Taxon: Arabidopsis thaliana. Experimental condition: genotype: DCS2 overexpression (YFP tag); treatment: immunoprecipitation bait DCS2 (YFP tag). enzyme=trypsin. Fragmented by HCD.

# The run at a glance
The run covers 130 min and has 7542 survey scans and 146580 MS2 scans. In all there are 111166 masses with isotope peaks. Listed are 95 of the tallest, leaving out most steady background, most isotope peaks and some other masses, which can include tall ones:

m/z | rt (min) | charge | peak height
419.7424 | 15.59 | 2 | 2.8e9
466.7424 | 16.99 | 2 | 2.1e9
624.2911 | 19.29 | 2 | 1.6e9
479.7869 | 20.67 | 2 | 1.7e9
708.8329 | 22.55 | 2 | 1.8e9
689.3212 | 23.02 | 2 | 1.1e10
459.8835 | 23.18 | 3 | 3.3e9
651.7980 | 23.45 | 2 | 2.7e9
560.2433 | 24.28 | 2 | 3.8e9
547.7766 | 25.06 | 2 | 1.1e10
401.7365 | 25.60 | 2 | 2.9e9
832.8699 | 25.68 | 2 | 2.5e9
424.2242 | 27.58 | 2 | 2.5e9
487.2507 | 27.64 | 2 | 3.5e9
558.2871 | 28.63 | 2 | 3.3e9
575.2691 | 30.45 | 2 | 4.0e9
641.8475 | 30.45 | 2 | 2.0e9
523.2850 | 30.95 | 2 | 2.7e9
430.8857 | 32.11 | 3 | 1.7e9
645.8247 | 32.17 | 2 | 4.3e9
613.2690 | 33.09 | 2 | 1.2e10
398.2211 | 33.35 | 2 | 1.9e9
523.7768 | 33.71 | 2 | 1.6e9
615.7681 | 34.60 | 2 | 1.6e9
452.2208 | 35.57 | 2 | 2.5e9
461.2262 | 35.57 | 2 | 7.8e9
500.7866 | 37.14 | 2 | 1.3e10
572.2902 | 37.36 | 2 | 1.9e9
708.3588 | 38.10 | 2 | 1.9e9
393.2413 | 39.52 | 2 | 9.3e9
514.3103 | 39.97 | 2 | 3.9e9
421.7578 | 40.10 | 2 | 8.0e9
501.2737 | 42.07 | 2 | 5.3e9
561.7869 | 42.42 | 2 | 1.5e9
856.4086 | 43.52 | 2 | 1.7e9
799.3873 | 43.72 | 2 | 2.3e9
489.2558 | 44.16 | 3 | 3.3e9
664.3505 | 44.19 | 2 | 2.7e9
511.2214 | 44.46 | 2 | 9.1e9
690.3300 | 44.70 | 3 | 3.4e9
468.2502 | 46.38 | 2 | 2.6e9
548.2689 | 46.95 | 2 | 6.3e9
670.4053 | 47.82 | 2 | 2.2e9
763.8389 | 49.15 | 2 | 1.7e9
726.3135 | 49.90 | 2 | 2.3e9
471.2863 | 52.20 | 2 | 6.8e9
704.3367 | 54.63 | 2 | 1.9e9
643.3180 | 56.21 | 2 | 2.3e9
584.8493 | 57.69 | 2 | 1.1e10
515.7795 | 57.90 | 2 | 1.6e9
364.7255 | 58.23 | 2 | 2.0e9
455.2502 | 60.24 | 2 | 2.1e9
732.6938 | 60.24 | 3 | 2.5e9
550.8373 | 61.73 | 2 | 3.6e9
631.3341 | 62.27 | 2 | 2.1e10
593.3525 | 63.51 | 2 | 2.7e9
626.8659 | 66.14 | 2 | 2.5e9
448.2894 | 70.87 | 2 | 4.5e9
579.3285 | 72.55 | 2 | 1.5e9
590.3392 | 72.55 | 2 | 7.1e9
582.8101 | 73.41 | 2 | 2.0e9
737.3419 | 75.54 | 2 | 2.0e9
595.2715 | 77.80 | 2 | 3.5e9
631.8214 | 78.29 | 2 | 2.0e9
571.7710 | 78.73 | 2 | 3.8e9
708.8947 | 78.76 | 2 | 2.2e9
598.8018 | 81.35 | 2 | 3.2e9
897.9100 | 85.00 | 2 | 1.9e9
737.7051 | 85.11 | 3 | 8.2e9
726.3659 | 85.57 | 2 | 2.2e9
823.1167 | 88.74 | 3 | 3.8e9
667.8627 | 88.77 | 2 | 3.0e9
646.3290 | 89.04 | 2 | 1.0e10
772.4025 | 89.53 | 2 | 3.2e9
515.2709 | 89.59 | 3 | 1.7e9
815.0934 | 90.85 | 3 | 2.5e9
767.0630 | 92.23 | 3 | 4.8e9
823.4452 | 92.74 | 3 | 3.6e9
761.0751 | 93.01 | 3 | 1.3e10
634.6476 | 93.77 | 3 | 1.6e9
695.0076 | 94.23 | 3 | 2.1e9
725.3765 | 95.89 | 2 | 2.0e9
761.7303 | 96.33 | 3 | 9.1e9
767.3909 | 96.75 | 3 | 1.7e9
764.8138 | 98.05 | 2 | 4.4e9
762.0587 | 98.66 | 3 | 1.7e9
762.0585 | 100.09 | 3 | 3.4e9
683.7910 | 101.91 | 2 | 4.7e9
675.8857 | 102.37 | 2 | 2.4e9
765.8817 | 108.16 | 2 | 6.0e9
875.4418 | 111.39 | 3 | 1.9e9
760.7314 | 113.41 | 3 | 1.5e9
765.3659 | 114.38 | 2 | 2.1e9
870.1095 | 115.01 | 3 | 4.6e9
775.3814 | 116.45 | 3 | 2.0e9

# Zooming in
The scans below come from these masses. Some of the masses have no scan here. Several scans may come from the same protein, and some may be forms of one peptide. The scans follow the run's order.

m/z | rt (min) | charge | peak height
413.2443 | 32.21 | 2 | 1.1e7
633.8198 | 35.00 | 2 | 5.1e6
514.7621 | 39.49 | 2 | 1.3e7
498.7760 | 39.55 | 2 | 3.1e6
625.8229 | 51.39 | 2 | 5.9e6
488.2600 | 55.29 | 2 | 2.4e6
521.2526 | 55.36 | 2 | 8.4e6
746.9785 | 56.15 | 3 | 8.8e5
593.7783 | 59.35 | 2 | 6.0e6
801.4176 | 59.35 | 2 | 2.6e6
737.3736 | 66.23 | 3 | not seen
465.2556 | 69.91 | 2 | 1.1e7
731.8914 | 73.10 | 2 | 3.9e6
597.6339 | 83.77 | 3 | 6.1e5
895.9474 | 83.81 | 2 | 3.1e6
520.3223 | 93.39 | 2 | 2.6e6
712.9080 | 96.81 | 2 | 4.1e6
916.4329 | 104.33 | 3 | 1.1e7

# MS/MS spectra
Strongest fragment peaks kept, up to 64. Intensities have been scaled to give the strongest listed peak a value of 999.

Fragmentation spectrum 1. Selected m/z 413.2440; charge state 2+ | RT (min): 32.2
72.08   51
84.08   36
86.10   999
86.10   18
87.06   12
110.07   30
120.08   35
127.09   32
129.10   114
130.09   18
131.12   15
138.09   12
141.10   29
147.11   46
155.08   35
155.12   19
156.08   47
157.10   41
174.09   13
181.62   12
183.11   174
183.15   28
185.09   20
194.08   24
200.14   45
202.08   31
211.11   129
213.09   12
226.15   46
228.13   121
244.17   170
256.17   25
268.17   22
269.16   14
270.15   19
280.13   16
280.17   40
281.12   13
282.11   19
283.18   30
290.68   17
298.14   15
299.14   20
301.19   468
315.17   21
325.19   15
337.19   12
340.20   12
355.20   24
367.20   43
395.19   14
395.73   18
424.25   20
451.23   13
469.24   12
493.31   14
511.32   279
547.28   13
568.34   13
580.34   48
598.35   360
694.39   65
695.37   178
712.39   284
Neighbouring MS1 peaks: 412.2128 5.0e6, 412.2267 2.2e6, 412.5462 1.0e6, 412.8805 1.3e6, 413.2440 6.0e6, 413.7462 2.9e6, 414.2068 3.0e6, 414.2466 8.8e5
Ranking:
* LNSPIGPK - 0.99
Source protein: Mitochondrial pyruvate carrier 1 (MPC1, Q949R9)
Fragment matches: 84.08 (Imm-K-NH3); 86.10 (Imm-L/I); 87.06 (Imm-N); 127.09 (internal-GP-CO); 129.10 (y1-H2O); 130.09 (y1-NH3); 147.11 (y1); 155.08 (internal-GP); 157.10 (internal-SP-CO); 174.09 (internal-NS-CO); 185.09 (internal-SP); 200.14 (a2); 202.08 (internal-NS); 211.11 (b2-NH3); 226.15 (y2-H2O); 228.13 (b2); 244.17 (y2); 256.17 (y5²⁺); 268.17 (internal-PIG); 281.12 (internal-NSP-H2O); 283.18 (y3-H2O); 290.68 (y6-H2O²⁺); 298.14 (b3-NH3); 299.14 (internal-NSP); 301.19 (y3); 315.17 (b3); 355.20 (internal-SPIG); 395.19 (b4-NH3); 511.32 (y5); 580.34 (y6-H2O); 598.35 (y6); 694.39 (y7-H2O); 695.37 (y7-NH3); 712.39 (y7)

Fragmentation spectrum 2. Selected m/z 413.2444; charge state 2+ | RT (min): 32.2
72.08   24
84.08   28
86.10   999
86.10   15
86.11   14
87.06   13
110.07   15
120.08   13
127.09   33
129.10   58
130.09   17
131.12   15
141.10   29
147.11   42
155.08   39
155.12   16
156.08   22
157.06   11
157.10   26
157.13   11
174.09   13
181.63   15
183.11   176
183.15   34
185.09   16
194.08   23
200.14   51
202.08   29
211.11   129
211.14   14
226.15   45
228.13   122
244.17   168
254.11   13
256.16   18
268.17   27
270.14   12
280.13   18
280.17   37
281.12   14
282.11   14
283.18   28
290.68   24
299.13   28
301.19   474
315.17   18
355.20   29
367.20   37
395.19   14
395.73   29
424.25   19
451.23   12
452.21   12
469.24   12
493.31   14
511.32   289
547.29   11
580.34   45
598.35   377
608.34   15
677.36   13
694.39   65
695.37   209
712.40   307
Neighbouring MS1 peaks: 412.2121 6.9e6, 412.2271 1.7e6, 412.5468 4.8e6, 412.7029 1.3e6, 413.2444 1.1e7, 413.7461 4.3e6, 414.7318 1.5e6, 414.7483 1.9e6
Same precursor as scan 1 and at about the same time. The peaks in common include that scan's b3, y1, y2, y3, y5, y5²⁺, y6 and y7.
Ranking:
* LNSPIGPK - 0.99
Source protein: Mitochondrial pyruvate carrier 1 (MPC1, Q949R9)
Fragment matches: 84.08 (Imm-K-NH3); 86.10 (Imm-L/I); 87.06 (Imm-N); 127.09 (internal-GP-CO); 129.10 (y1-H2O); 130.09 (y1-NH3); 147.11 (y1); 155.08 (internal-GP); 157.10 (internal-SP-CO); 174.09 (internal-NS-CO); 183.15 (internal-PI-CO); 185.09 (internal-SP); 200.14 (a2); 202.08 (internal-NS); 211.11 (b2-NH3); 211.14 (internal-PI); 226.15 (y2-H2O); 228.13 (b2); 244.17 (y2); 256.16 (y5²⁺); 268.17 (internal-PIG); 281.12 (internal-NSP-H2O); 283.18 (y3-H2O); 290.68 (y6-H2O²⁺); 299.13 (internal-NSP); 301.19 (y3); 315.17 (b3); 355.20 (internal-SPIG); 395.19 (b4-NH3); 511.32 (y5); 580.34 (y6-H2O); 598.35 (y6); 694.39 (y7-H2O); 695.37 (y7-NH3); 712.40 (y7)

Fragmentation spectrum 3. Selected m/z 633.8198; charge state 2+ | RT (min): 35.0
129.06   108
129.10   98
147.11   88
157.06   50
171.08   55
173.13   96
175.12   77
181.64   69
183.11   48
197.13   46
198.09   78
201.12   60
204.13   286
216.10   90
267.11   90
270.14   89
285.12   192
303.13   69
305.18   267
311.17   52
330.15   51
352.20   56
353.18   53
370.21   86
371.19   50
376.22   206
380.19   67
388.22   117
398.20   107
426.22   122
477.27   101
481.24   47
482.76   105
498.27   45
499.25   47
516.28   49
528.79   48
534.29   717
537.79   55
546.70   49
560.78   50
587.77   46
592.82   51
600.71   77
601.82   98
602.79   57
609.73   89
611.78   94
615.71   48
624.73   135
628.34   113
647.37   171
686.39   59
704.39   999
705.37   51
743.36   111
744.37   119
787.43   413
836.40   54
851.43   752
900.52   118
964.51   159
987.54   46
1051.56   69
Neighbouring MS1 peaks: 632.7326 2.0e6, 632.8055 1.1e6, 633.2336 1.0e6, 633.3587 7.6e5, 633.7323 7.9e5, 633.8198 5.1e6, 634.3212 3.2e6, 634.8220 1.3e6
Ranking:
* AGSSLM[Oxidation]GIGTATGK - 0.99
Source protein: Cell division protein FtsZ homolog 2-1, chloroplastic (FTSZ2-1, O82533) (or a close relative)
Fragment matches: 129.06 (b2); 129.10 (y1-H2O); 147.11 (y1); 173.13 (internal-SL-CO); 183.11 (internal-SL-H2O); 198.09 (b3-H2O); 201.12 (internal-SL); 204.13 (y2); 216.10 (b3); 285.12 (b4-H2O); 303.13 (b4); 305.18 (y3); 376.22 (y4); 398.20 (b5-H2O); 426.22 (y9²⁺); 477.27 (y5); 482.76 (y10²⁺); 499.25 (b6-CH4SO); 534.29 (y6); 560.78 (y12-H2O²⁺); 601.82 (parent-CH4SO²⁺); 647.37 (y7); 686.39 (y8-H2O); 704.39 (y8); 787.43 (y9-CH4SO); 851.43 (y9); 900.52 (y10-CH4SO); 964.51 (y10); 987.54 (y11-CH4SO)

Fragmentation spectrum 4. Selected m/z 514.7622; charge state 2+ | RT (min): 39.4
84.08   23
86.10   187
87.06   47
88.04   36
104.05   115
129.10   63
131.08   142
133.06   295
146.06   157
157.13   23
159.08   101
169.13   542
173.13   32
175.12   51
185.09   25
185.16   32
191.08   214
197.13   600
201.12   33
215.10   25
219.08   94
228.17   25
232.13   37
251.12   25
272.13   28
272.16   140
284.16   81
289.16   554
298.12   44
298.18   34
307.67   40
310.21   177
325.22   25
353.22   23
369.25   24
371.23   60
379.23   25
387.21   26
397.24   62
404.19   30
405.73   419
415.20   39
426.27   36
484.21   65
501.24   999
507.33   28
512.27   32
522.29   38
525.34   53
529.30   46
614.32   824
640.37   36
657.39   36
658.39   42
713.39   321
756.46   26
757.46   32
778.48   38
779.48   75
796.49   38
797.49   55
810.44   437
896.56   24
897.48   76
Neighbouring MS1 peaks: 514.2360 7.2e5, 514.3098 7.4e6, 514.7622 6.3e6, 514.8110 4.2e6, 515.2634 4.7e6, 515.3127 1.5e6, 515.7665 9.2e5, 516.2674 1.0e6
Ranking:
* MSPVLPDNR - 0.99
Source protein: Cell division protein FtsZ homolog 2-1, chloroplastic (FTSZ2-1, O82533)
Fragment matches: 86.10 (Imm-L/I); 87.06 (Imm-N); 88.04 (Imm-D); 104.05 (Imm-M); 169.13 (internal-PV-CO); 175.12 (y1); 185.09 (internal-SP); 191.08 (a2); 197.13 (internal-PV); 219.08 (b2); 251.12 (y4²⁺); 272.13 (y2-NH3); 284.16 (internal-SPV); 289.16 (y2); 298.12 (b3-H2O); 307.67 (y5²⁺); 310.21 (internal-PVL); 387.21 (a4); 397.24 (internal-SPVL); 404.19 (y3); 405.73 (y7²⁺); 415.20 (b4); 484.21 (y4-NH3); 501.24 (y4); 522.29 (internal-PVLPD); 614.32 (y5); 713.39 (y6); 810.44 (y7); 897.48 (y8)

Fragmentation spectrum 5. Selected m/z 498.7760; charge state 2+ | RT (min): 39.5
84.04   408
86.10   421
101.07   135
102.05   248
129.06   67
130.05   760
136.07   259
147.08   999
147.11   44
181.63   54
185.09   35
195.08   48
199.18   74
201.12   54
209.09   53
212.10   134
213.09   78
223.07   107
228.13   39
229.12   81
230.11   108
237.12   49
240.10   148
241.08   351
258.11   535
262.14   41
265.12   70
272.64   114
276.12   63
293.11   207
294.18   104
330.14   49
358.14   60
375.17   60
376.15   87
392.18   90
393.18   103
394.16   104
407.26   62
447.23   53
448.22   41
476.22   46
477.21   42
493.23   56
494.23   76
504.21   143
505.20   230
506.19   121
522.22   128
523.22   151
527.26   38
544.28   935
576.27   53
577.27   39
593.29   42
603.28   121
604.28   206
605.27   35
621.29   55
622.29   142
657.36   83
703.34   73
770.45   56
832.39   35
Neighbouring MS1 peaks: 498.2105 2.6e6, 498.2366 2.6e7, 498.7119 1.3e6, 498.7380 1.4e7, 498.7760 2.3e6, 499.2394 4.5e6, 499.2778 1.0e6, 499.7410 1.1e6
Ranking:
* EPIIPGTNR - 0.98
Source protein: Arogenate dehydratase/prephenate dehydratase 2, chloroplastic (ADT2, Q9SSE7)
Fragment matches: 84.04 (Imm-E-H2O); 86.10 (Imm-L/I); 102.05 (a1); 209.09 (b2-H2O); 272.64 (y5²⁺); 447.23 (y4); 527.26 (y5-NH3); 544.28 (y5); 657.36 (y6); 770.45 (y7)

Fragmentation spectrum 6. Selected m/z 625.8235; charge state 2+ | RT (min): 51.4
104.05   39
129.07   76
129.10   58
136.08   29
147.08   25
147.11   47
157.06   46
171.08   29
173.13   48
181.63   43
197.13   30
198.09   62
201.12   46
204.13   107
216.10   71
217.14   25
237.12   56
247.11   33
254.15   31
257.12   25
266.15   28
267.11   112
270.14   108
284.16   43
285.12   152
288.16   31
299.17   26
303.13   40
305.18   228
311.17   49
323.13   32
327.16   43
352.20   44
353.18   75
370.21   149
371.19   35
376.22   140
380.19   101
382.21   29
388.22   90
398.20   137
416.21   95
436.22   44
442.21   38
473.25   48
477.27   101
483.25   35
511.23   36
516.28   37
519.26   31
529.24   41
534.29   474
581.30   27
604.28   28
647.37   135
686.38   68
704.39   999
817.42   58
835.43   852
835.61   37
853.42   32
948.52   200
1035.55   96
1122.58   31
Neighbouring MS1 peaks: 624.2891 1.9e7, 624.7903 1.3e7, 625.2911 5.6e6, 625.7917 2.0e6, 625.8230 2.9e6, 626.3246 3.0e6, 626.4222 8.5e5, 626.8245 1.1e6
Relative to scan 3, the neutral mass is about 15.99 Da lighter. Recurring here: that scan's y1, y2, y3, y4, y5, y6, y7 and y8. Shifted by that mass: scan 3's y9 to 835.43, y10 to 948.52.
Ranking:
* AGSSLMGIGTATGK - 0.99
Source protein: Cell division protein FtsZ homolog 2-1, chloroplastic (FTSZ2-1, O82533) (or a close relative)
Fragment matches: 104.05 (Imm-M); 129.07 (b2); 129.10 (y1-H2O); 147.11 (y1); 173.13 (internal-SL-CO); 198.09 (b3-H2O); 201.12 (internal-SL); 204.13 (y2); 216.10 (b3); 285.12 (b4-H2O); 288.16 (y3-NH3); 303.13 (b4); 305.18 (y3); 376.22 (y4); 388.22 (a5); 398.20 (b5-H2O); 416.21 (b5); 477.27 (y5); 516.28 (y6-H2O); 529.24 (b6-H2O); 534.29 (y6); 581.30 (y13-H2O²⁺); 604.28 (b7); 647.37 (y7); 686.38 (y8-H2O); 704.39 (y8); 817.42 (y9-H2O); 835.43 (y9); 948.52 (y10); 1035.55 (y11); 1122.58 (y12)

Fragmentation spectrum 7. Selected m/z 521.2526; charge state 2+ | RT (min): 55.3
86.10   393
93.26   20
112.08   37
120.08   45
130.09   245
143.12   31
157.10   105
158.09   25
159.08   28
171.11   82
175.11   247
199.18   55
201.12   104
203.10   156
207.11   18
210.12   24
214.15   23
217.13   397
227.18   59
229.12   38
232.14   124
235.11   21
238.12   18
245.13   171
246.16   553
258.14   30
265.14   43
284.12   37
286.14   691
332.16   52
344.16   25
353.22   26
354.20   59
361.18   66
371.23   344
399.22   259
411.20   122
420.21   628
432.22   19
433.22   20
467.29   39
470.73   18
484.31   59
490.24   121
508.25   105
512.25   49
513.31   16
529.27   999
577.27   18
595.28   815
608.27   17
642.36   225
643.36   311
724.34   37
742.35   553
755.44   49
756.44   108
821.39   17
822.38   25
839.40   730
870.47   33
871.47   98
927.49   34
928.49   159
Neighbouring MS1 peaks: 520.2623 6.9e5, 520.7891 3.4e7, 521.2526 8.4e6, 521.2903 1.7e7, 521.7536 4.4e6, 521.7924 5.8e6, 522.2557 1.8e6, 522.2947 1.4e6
Ranking:
* TTPFSFEGR - 0.99
Source protein: Cell division protein FtsZ homolog 2-1, chloroplastic (FTSZ2-1, O82533) (or a close relative)
Fragment matches: 120.08 (Imm-F); 158.09 (y1-NH3); 175.11 (a2); 203.10 (b2); 232.14 (y2); 332.16 (internal-PFS); 344.16 (y3-NH3); 361.18 (y3); 411.20 (y7-H2O²⁺); 420.21 (y7²⁺); 470.73 (y8²⁺); 508.25 (y4); 512.25 (parent-H2O²⁺); 577.27 (y5-H2O); 595.28 (y5); 608.27 (internal-PFSFE); 724.34 (y6-H2O); 742.35 (y6); 821.39 (y7-H2O); 822.38 (y7-NH3); 839.40 (y7)

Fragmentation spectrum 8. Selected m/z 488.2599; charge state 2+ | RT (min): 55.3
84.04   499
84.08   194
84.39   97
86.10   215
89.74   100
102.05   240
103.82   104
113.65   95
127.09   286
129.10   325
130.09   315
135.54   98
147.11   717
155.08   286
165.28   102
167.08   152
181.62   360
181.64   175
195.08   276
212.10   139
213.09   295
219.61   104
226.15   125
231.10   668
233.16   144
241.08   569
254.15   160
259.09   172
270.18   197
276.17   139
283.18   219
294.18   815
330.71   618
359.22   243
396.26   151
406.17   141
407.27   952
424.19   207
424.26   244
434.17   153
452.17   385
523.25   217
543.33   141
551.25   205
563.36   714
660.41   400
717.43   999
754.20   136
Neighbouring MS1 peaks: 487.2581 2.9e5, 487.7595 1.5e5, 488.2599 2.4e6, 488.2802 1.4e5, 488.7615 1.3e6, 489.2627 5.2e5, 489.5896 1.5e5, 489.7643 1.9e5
Ranking:
* EEGPGVLFK - 0.99
Source protein: Arogenate dehydratase/prephenate dehydratase 2, chloroplastic (ADT2, Q9SSE7) (or a close relative)
Fragment matches: 84.04 (Imm-E-H2O); 84.08 (Imm-K-NH3); 86.10 (Imm-L/I); 102.05 (a1); 127.09 (internal-GP-CO); 129.10 (y1-H2O); 130.09 (y1-NH3); 147.11 (y1); 155.08 (internal-GP); 212.10 (internal-GPG); 231.10 (a2); 241.08 (b2-H2O); 254.15 (internal-PGV); 259.09 (b2); 270.18 (internal-GVL); 276.17 (y2-H2O); 294.18 (y2); 330.71 (y6²⁺); 359.22 (y7²⁺); 407.27 (y3); 452.17 (b5-H2O); 551.25 (b6-H2O); 563.36 (y5); 660.41 (y6); 717.43 (y7)

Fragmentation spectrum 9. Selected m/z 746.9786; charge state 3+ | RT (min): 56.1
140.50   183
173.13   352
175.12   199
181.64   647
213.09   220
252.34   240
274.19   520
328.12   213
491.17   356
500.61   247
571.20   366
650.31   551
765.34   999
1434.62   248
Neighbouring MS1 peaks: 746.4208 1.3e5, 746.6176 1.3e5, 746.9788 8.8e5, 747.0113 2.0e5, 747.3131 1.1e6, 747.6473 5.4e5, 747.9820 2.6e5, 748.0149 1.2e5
Ranking:
* SLNPDYDPDDQDVDSSSDVR - 0.90
Source protein: pyruvate dehydrogenase (acetyl-transferring) (AT9943_LOCUS8484, A0A7G2EFE5)
Fragment matches: 173.13 (a2); 175.12 (y1); 213.09 (internal-PD); 274.19 (y2); 328.12 (internal-DPD); 491.17 (internal-PDYD); 571.20 (internal-PDDQD); 650.31 (y6); 765.34 (y7); 1434.62 (y13)

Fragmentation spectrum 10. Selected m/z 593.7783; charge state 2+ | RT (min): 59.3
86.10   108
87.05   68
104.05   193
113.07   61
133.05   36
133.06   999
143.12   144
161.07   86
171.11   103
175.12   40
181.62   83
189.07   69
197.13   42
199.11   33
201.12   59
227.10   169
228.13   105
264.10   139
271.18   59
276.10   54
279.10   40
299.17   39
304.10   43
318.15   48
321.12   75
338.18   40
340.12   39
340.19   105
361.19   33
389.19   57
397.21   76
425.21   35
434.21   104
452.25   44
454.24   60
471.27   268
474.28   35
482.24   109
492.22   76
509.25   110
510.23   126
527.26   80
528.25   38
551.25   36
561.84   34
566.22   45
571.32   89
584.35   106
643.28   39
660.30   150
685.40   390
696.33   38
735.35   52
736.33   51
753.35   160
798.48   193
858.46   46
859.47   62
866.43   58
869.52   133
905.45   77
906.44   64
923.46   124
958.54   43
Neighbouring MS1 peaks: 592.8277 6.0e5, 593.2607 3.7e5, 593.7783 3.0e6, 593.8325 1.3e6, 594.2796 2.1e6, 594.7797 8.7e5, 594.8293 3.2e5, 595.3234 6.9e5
Ranking:
* GLGAGGNPEIGMN - 0.99
Source protein: Cell division protein FtsZ homolog 2-1, chloroplastic (FTSZ2-1, O82533) (or a close relative)
Fragment matches: 86.10 (Imm-L/I); 87.05 (Imm-N); 104.05 (Imm-M); 133.06 (y1); 143.12 (a2); 161.07 (internal-GM-CO); 171.11 (b2); 189.07 (internal-GM); 199.11 (internal-PE-CO); 227.10 (internal-PE); 228.13 (b3); 264.10 (y2); 271.18 (a4); 299.17 (b4); 304.10 (y3-NH3); 321.12 (y3); 338.18 (b5-H2O); 340.19 (internal-PEI); 397.21 (internal-PEIG); 434.21 (y4); 509.25 (b7-H2O); 510.23 (b7-NH3); 527.26 (b7); 528.25 (internal-PEIGM); 643.28 (y6-NH3); 660.30 (y6); 736.33 (b9-NH3); 753.35 (b9); 866.43 (b10); 905.45 (b11-H2O); 906.44 (b11-NH3); 923.46 (b11)

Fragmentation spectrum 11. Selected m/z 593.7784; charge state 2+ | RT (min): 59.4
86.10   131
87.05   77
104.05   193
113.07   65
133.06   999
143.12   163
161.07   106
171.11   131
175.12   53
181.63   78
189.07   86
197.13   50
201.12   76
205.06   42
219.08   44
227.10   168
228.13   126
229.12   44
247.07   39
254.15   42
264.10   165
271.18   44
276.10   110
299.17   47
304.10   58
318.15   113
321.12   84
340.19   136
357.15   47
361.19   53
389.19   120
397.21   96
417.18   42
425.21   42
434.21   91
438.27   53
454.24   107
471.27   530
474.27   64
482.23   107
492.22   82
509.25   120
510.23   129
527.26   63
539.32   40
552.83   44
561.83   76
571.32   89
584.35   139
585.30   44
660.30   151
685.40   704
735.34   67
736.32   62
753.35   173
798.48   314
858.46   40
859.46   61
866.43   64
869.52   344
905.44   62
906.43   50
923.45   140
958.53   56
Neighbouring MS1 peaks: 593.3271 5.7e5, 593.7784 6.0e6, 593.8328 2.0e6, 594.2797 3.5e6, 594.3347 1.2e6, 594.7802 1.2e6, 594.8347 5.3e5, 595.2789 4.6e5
Same precursor as scan 10 and at about the same time. Shared peaks include scan 10's b9, b10, b11, y1, y2, y3, y4 and y6.
Ranking:
* GLGAGGNPEIGMN - 0.99
Source protein: Cell division protein FtsZ homolog 2-1, chloroplastic (FTSZ2-1, O82533) (or a close relative)
Fragment matches: 86.10 (Imm-L/I); 87.05 (Imm-N); 104.05 (Imm-M); 133.06 (y1); 143.12 (a2); 161.07 (internal-GM-CO); 171.11 (b2); 189.07 (internal-GM); 227.10 (internal-PE); 228.13 (b3); 247.07 (y2-NH3); 264.10 (y2); 271.18 (a4); 299.17 (b4); 304.10 (y3-NH3); 321.12 (y3); 340.19 (internal-PEI); 397.21 (internal-PEIG); 417.18 (y4-NH3); 434.21 (y4); 509.25 (b7-H2O); 510.23 (b7-NH3); 527.26 (b7); 660.30 (y6); 735.34 (b9-H2O); 736.32 (b9-NH3); 753.35 (b9); 866.43 (b10); 905.44 (b11-H2O); 906.43 (b11-NH3); 923.45 (b11)

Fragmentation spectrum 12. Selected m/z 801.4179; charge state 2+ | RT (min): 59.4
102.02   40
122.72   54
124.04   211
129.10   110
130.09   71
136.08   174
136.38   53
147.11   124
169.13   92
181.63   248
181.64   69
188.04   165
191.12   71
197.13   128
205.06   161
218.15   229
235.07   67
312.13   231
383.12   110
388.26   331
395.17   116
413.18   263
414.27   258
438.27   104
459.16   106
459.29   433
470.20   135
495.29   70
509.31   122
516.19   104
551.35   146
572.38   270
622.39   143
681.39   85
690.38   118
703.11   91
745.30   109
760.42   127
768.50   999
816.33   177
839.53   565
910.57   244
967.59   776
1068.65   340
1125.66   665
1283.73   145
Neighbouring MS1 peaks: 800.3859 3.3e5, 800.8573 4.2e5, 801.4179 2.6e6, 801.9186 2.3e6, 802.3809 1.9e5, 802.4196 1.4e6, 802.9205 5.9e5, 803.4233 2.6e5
Ranking:
* GM[Oxidation]GGGTGTGAAPVIAGIAK - 0.99
Source protein: Cell division protein FtsZ homolog 2-1, chloroplastic (FTSZ2-1, O82533)
Fragment matches: 129.10 (y1-H2O); 130.09 (y1-NH3); 147.11 (y1); 169.13 (internal-PV-CO); 197.13 (internal-PV); 205.06 (b2); 218.15 (y2); 312.13 (b5-CH4SO); 388.26 (y4); 413.18 (b6-CH4SO); 438.27 (internal-PVIAG); 459.16 (b6-H2O); 459.29 (y5); 470.20 (b7-CH4SO); 516.19 (b7-H2O); 551.35 (internal-PVIAGI); 572.38 (y6); 690.38 (y17-H2O²⁺); 768.50 (y8); 816.33 (b11-H2O); 839.53 (y9); 910.57 (y10); 967.59 (y11); 1068.65 (y12); 1125.66 (y13); 1283.73 (y15)

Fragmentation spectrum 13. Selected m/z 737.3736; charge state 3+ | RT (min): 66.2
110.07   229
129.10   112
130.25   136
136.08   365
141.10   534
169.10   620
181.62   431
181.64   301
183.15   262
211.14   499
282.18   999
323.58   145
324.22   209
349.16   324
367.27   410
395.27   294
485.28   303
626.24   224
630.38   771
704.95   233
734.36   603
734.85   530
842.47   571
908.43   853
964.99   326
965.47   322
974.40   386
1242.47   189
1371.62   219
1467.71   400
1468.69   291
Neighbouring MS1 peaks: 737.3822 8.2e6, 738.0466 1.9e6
Ranking:
* APLIPNHPPDNSDPDPTTAIK - 0.90
Source protein: pyruvate dehydrogenase (acetyl-transferring) (AT9943_LOCUS8484, A0A7G2EFE5)
Fragment matches: 110.07 (Imm-H); 129.10 (y1-H2O); 141.10 (a2); 169.10 (b2); 183.15 (internal-PL-CO); 211.14 (internal-PL); 282.18 (b3); 367.27 (a4); 395.27 (b4); 626.24 (internal-PPDNSD); 630.38 (y6); 734.36 (y14²⁺); 842.47 (y8); 908.43 (y17²⁺); 964.99 (y18²⁺); 1467.71 (y14)

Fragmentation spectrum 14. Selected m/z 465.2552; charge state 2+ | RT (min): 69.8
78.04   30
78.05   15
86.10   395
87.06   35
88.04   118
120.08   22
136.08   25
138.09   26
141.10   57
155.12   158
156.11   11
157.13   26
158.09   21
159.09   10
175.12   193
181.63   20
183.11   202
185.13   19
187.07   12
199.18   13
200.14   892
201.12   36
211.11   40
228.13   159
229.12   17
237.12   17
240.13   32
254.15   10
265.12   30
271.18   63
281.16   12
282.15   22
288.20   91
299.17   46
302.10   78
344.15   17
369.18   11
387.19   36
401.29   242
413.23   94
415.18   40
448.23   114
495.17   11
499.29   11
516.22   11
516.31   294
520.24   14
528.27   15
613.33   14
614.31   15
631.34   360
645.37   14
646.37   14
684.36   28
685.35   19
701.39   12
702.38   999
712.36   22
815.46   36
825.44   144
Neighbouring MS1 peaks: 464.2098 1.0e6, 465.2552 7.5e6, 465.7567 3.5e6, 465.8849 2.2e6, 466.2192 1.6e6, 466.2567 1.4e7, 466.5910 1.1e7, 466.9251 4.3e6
Ranking:
* NLADDILR - 0.99
Source protein: Cell division protein FtsZ homolog 2-1, chloroplastic (FTSZ2-1, O82533) (or a close relative)
Fragment matches: 86.10 (Imm-L/I); 87.06 (a1); 88.04 (Imm-D); 157.13 (internal-LA-CO); 158.09 (y1-NH3); 175.12 (y1); 185.13 (internal-LA); 187.07 (internal-AD); 200.14 (a2); 201.12 (internal-DI-CO); 211.11 (b2-NH3); 228.13 (b2); 229.12 (internal-DI); 271.18 (a3); 281.16 (b3-H2O); 282.15 (b3-NH3); 288.20 (y2); 299.17 (b3); 302.10 (internal-ADD); 344.15 (internal-DDI); 401.29 (y3); 415.18 (internal-LADD); 499.29 (y4-NH3); 516.31 (y4); 613.33 (y5-H2O); 614.31 (y5-NH3); 631.34 (y5); 684.36 (y6-H2O); 685.35 (y6-NH3); 702.38 (y6); 815.46 (y7)

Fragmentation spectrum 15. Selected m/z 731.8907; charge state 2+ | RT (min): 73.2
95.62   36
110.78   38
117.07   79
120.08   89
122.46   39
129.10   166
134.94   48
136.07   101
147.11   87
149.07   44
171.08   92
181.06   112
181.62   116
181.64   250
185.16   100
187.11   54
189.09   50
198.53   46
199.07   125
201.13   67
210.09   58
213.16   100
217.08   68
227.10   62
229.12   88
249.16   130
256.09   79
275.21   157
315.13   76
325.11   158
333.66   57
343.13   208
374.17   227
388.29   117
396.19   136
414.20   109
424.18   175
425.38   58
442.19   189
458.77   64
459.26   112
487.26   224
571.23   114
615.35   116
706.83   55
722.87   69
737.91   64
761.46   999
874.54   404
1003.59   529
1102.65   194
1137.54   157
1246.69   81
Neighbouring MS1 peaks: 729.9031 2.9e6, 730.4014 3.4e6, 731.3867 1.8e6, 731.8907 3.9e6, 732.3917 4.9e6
Ranking:
* ESGSVEIPEFLKK - 0.99
Source protein: Cell division protein FtsZ homolog 2-1, chloroplastic (FTSZ2-1, O82533)
Fragment matches: 120.08 (Imm-F); 129.10 (y1-H2O); 147.11 (y1); 187.11 (internal-SV); 189.09 (a2); 199.07 (b2-H2O); 217.08 (b2); 227.10 (internal-PE); 229.12 (internal-VE); 256.09 (b3-H2O); 275.21 (y2); 343.13 (b4-H2O); 374.17 (internal-PEF); 388.29 (y3); 442.19 (b5-H2O); 487.26 (internal-IPEF); 571.23 (b6-H2O); 615.35 (y11-NH3²⁺); 761.46 (y6); 874.54 (y7); 1003.59 (y8); 1102.65 (y9); 1246.69 (y11)

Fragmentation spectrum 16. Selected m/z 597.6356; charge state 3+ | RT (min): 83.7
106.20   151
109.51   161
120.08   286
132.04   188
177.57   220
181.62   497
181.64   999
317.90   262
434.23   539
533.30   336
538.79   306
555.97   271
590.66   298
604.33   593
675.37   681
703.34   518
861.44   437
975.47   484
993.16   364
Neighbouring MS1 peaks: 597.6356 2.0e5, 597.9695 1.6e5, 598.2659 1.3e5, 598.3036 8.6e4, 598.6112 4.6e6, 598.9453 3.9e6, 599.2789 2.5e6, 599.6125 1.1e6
Ranking:
* QIAFENLNDAAAVASEK - 0.90
Source protein: Arogenate dehydratase/prephenate dehydratase 2, chloroplastic (ADT2, Q9SSE7)
Fragment matches: 120.08 (Imm-F); 434.23 (y4); 533.30 (y5); 604.33 (y6); 675.37 (y7); 703.34 (b6); 861.44 (y9); 975.47 (y10)

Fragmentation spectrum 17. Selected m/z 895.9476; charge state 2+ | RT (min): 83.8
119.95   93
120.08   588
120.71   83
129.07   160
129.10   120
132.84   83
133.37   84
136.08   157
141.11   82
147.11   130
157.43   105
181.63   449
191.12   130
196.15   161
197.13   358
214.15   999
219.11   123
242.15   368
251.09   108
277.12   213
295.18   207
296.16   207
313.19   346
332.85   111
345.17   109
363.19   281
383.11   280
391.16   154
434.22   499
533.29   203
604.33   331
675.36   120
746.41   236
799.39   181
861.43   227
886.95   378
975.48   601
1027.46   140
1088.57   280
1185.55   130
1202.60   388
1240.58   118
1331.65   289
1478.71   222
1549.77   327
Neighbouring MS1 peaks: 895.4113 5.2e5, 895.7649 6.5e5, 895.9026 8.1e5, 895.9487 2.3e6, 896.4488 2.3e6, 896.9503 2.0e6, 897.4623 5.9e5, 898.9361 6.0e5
Same neutral mass as scan 16, in a different charge state and at about the same time. Shared peaks include scan 16's y4, y5, y6, y7, y9 and y10.
Ranking:
* QIAFENLNDAAAVASEK - 0.99
Source protein: Arogenate dehydratase/prephenate dehydratase 2, chloroplastic (ADT2, Q9SSE7)
Fragment matches: 120.08 (Imm-F); 129.10 (y1-H2O); 147.11 (y1); 191.12 (internal-AF-CO); 214.15 (a2); 219.11 (internal-AF); 242.15 (b2); 277.12 (internal-FE); 295.18 (b3-H2O); 296.16 (b3-NH3); 313.19 (b3); 363.19 (y3); 391.16 (internal-FEN); 434.22 (y4); 533.29 (y5); 604.33 (y6); 675.36 (y7); 746.41 (y8); 799.39 (b7-NH3); 861.43 (y9); 886.95 (parent-H2O²⁺); 975.48 (y10); 1088.57 (y11); 1202.60 (y12); 1240.58 (b12-H2O); 1331.65 (y13); 1478.71 (y14); 1549.77 (y15)

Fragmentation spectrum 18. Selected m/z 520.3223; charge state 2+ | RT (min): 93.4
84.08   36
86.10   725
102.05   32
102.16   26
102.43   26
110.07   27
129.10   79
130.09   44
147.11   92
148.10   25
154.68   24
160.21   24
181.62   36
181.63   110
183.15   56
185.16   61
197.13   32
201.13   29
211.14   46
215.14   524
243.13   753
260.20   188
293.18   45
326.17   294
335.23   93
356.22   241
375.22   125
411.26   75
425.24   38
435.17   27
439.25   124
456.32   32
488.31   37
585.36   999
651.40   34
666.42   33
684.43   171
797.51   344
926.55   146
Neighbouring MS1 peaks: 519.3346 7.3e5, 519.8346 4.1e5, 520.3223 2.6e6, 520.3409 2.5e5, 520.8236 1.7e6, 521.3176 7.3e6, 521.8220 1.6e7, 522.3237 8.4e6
Ranking:
* IELVPIDLK - 0.99
Source protein: Glutathione S-transferase L2, chloroplastic (GSTL2, Q9M2W2)
Fragment matches: 84.08 (Imm-K-NH3); 86.10 (Imm-L/I); 102.05 (Imm-E); 129.10 (y1-H2O); 130.09 (y1-NH3); 147.11 (y1); 183.15 (internal-PI-CO); 197.13 (internal-VP); 211.14 (internal-PI); 215.14 (a2); 243.13 (b2); 260.20 (y2); 293.18 (y5²⁺); 326.17 (internal-PID); 356.22 (b3); 375.22 (y3); 425.24 (internal-VPID); 439.25 (internal-ELVP); 488.31 (y4); 585.36 (y5); 666.42 (y6-H2O); 684.43 (y6); 797.51 (y7); 926.55 (y8)

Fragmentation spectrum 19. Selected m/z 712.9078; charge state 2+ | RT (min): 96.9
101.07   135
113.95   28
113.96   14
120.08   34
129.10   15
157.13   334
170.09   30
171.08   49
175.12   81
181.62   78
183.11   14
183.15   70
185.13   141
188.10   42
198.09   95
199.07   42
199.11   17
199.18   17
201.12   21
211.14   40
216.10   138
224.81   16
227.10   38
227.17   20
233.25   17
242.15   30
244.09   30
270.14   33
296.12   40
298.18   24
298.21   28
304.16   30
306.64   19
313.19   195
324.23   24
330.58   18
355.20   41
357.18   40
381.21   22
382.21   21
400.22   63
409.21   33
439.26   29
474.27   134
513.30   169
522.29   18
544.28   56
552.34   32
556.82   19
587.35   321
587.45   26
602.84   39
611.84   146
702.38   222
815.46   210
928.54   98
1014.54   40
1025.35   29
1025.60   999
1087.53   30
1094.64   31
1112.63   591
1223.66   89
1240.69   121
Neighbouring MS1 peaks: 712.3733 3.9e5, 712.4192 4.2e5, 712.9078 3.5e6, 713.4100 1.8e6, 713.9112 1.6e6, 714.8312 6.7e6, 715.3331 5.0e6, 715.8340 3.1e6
Ranking:
* AIQSPLLDIGIER - 0.99
Source protein: Cell division protein FtsZ homolog 2-1, chloroplastic (FTSZ2-1, O82533) (or a close relative)
Fragment matches: 101.07 (Imm-Q); 157.13 (a2); 175.12 (y1); 183.15 (internal-PL-CO); 185.13 (b2); 188.10 (internal-QS-CO); 198.09 (internal-QS-H2O); 199.18 (internal-LL-CO); 211.14 (internal-PL); 216.10 (internal-QS); 227.17 (internal-LL); 242.15 (internal-IQ); 298.18 (internal-SPL); 304.16 (y2); 313.19 (b3); 324.23 (internal-PLL); 382.21 (b4-H2O); 400.22 (b4); 439.26 (internal-PLLD); 474.27 (y4); 513.30 (y9²⁺); 552.34 (internal-PLLDI); 556.82 (y10²⁺); 587.35 (y5); 611.84 (y11-H2O²⁺); 702.38 (y6); 815.46 (y7); 928.54 (y8); 1025.60 (y9); 1112.63 (y10); 1223.66 (y11-NH3); 1240.69 (y11)

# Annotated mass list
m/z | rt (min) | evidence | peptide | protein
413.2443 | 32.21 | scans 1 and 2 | LNSPIGPK | MPC1
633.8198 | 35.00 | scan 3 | AGSSLM[Oxidation]GIGTATGK | FTSZ2-1 (or a close relative)
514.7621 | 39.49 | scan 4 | MSPVLPDNR | FTSZ2-1
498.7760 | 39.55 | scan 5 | EPIIPGTNR | ADT2
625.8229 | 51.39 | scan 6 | AGSSLMGIGTATGK | FTSZ2-1 (or a close relative)
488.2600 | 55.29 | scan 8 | EEGPGVLFK | ADT2 (or a close relative)
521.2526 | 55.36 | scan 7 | TTPFSFEGR | FTSZ2-1 (or a close relative)
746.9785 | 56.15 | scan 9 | SLNPDYDPDDQDVDSSSDVR | pyruvate dehydrogenase (acetyl-transferring) (A0A7G2EFE5)
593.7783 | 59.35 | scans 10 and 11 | GLGAGGNPEIGMN | FTSZ2-1 (or a close relative)
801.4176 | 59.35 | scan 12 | GM[Oxidation]GGGTGTGAAPVIAGIAK | FTSZ2-1
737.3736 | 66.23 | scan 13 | APLIPNHPPDNSDPDPTTAIK | pyruvate dehydrogenase (acetyl-transferring) (A0A7G2EFE5)
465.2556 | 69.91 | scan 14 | NLADDILR | FTSZ2-1 (or a close relative)
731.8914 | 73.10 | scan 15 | ESGSVEIPEFLKK | FTSZ2-1
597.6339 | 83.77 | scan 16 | QIAFENLNDAAAVASEK | ADT2
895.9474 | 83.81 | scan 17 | QIAFENLNDAAAVASEK | ADT2
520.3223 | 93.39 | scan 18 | IELVPIDLK | GSTL2
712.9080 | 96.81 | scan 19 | AIQSPLLDIGIER | FTSZ2-1 (or a close relative)
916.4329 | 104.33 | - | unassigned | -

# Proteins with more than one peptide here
- Scans 3, 4, 6, 7, 10, 11, 12, 14, 15 and 19: 8 peptides of Cell division protein FtsZ homolog 2-1, chloroplastic (FTSZ2-1, O82533). These scans cover residues 159-167, 177-189, 213-231, 242-250, 293-300, 330-343, 353-365 and 457-469 of its 478 residues. 5 of the peptides could also come from a close relative.
- Scans 5, 8, 16 and 17: 3 peptides of Arogenate dehydratase/prephenate dehydratase 2, chloroplastic (ADT2, Q9SSE7). These scans cover residues 230-246, 276-284 and 295-303 of its 381 residues. 1 of the peptides could also come from a close relative.
- Scans 9 and 13: 2 peptides of pyruvate dehydrogenase (acetyl-transferring) (AT9943_LOCUS8484, A0A7G2EFE5). These scans cover residues 407-447 of its 449 residues.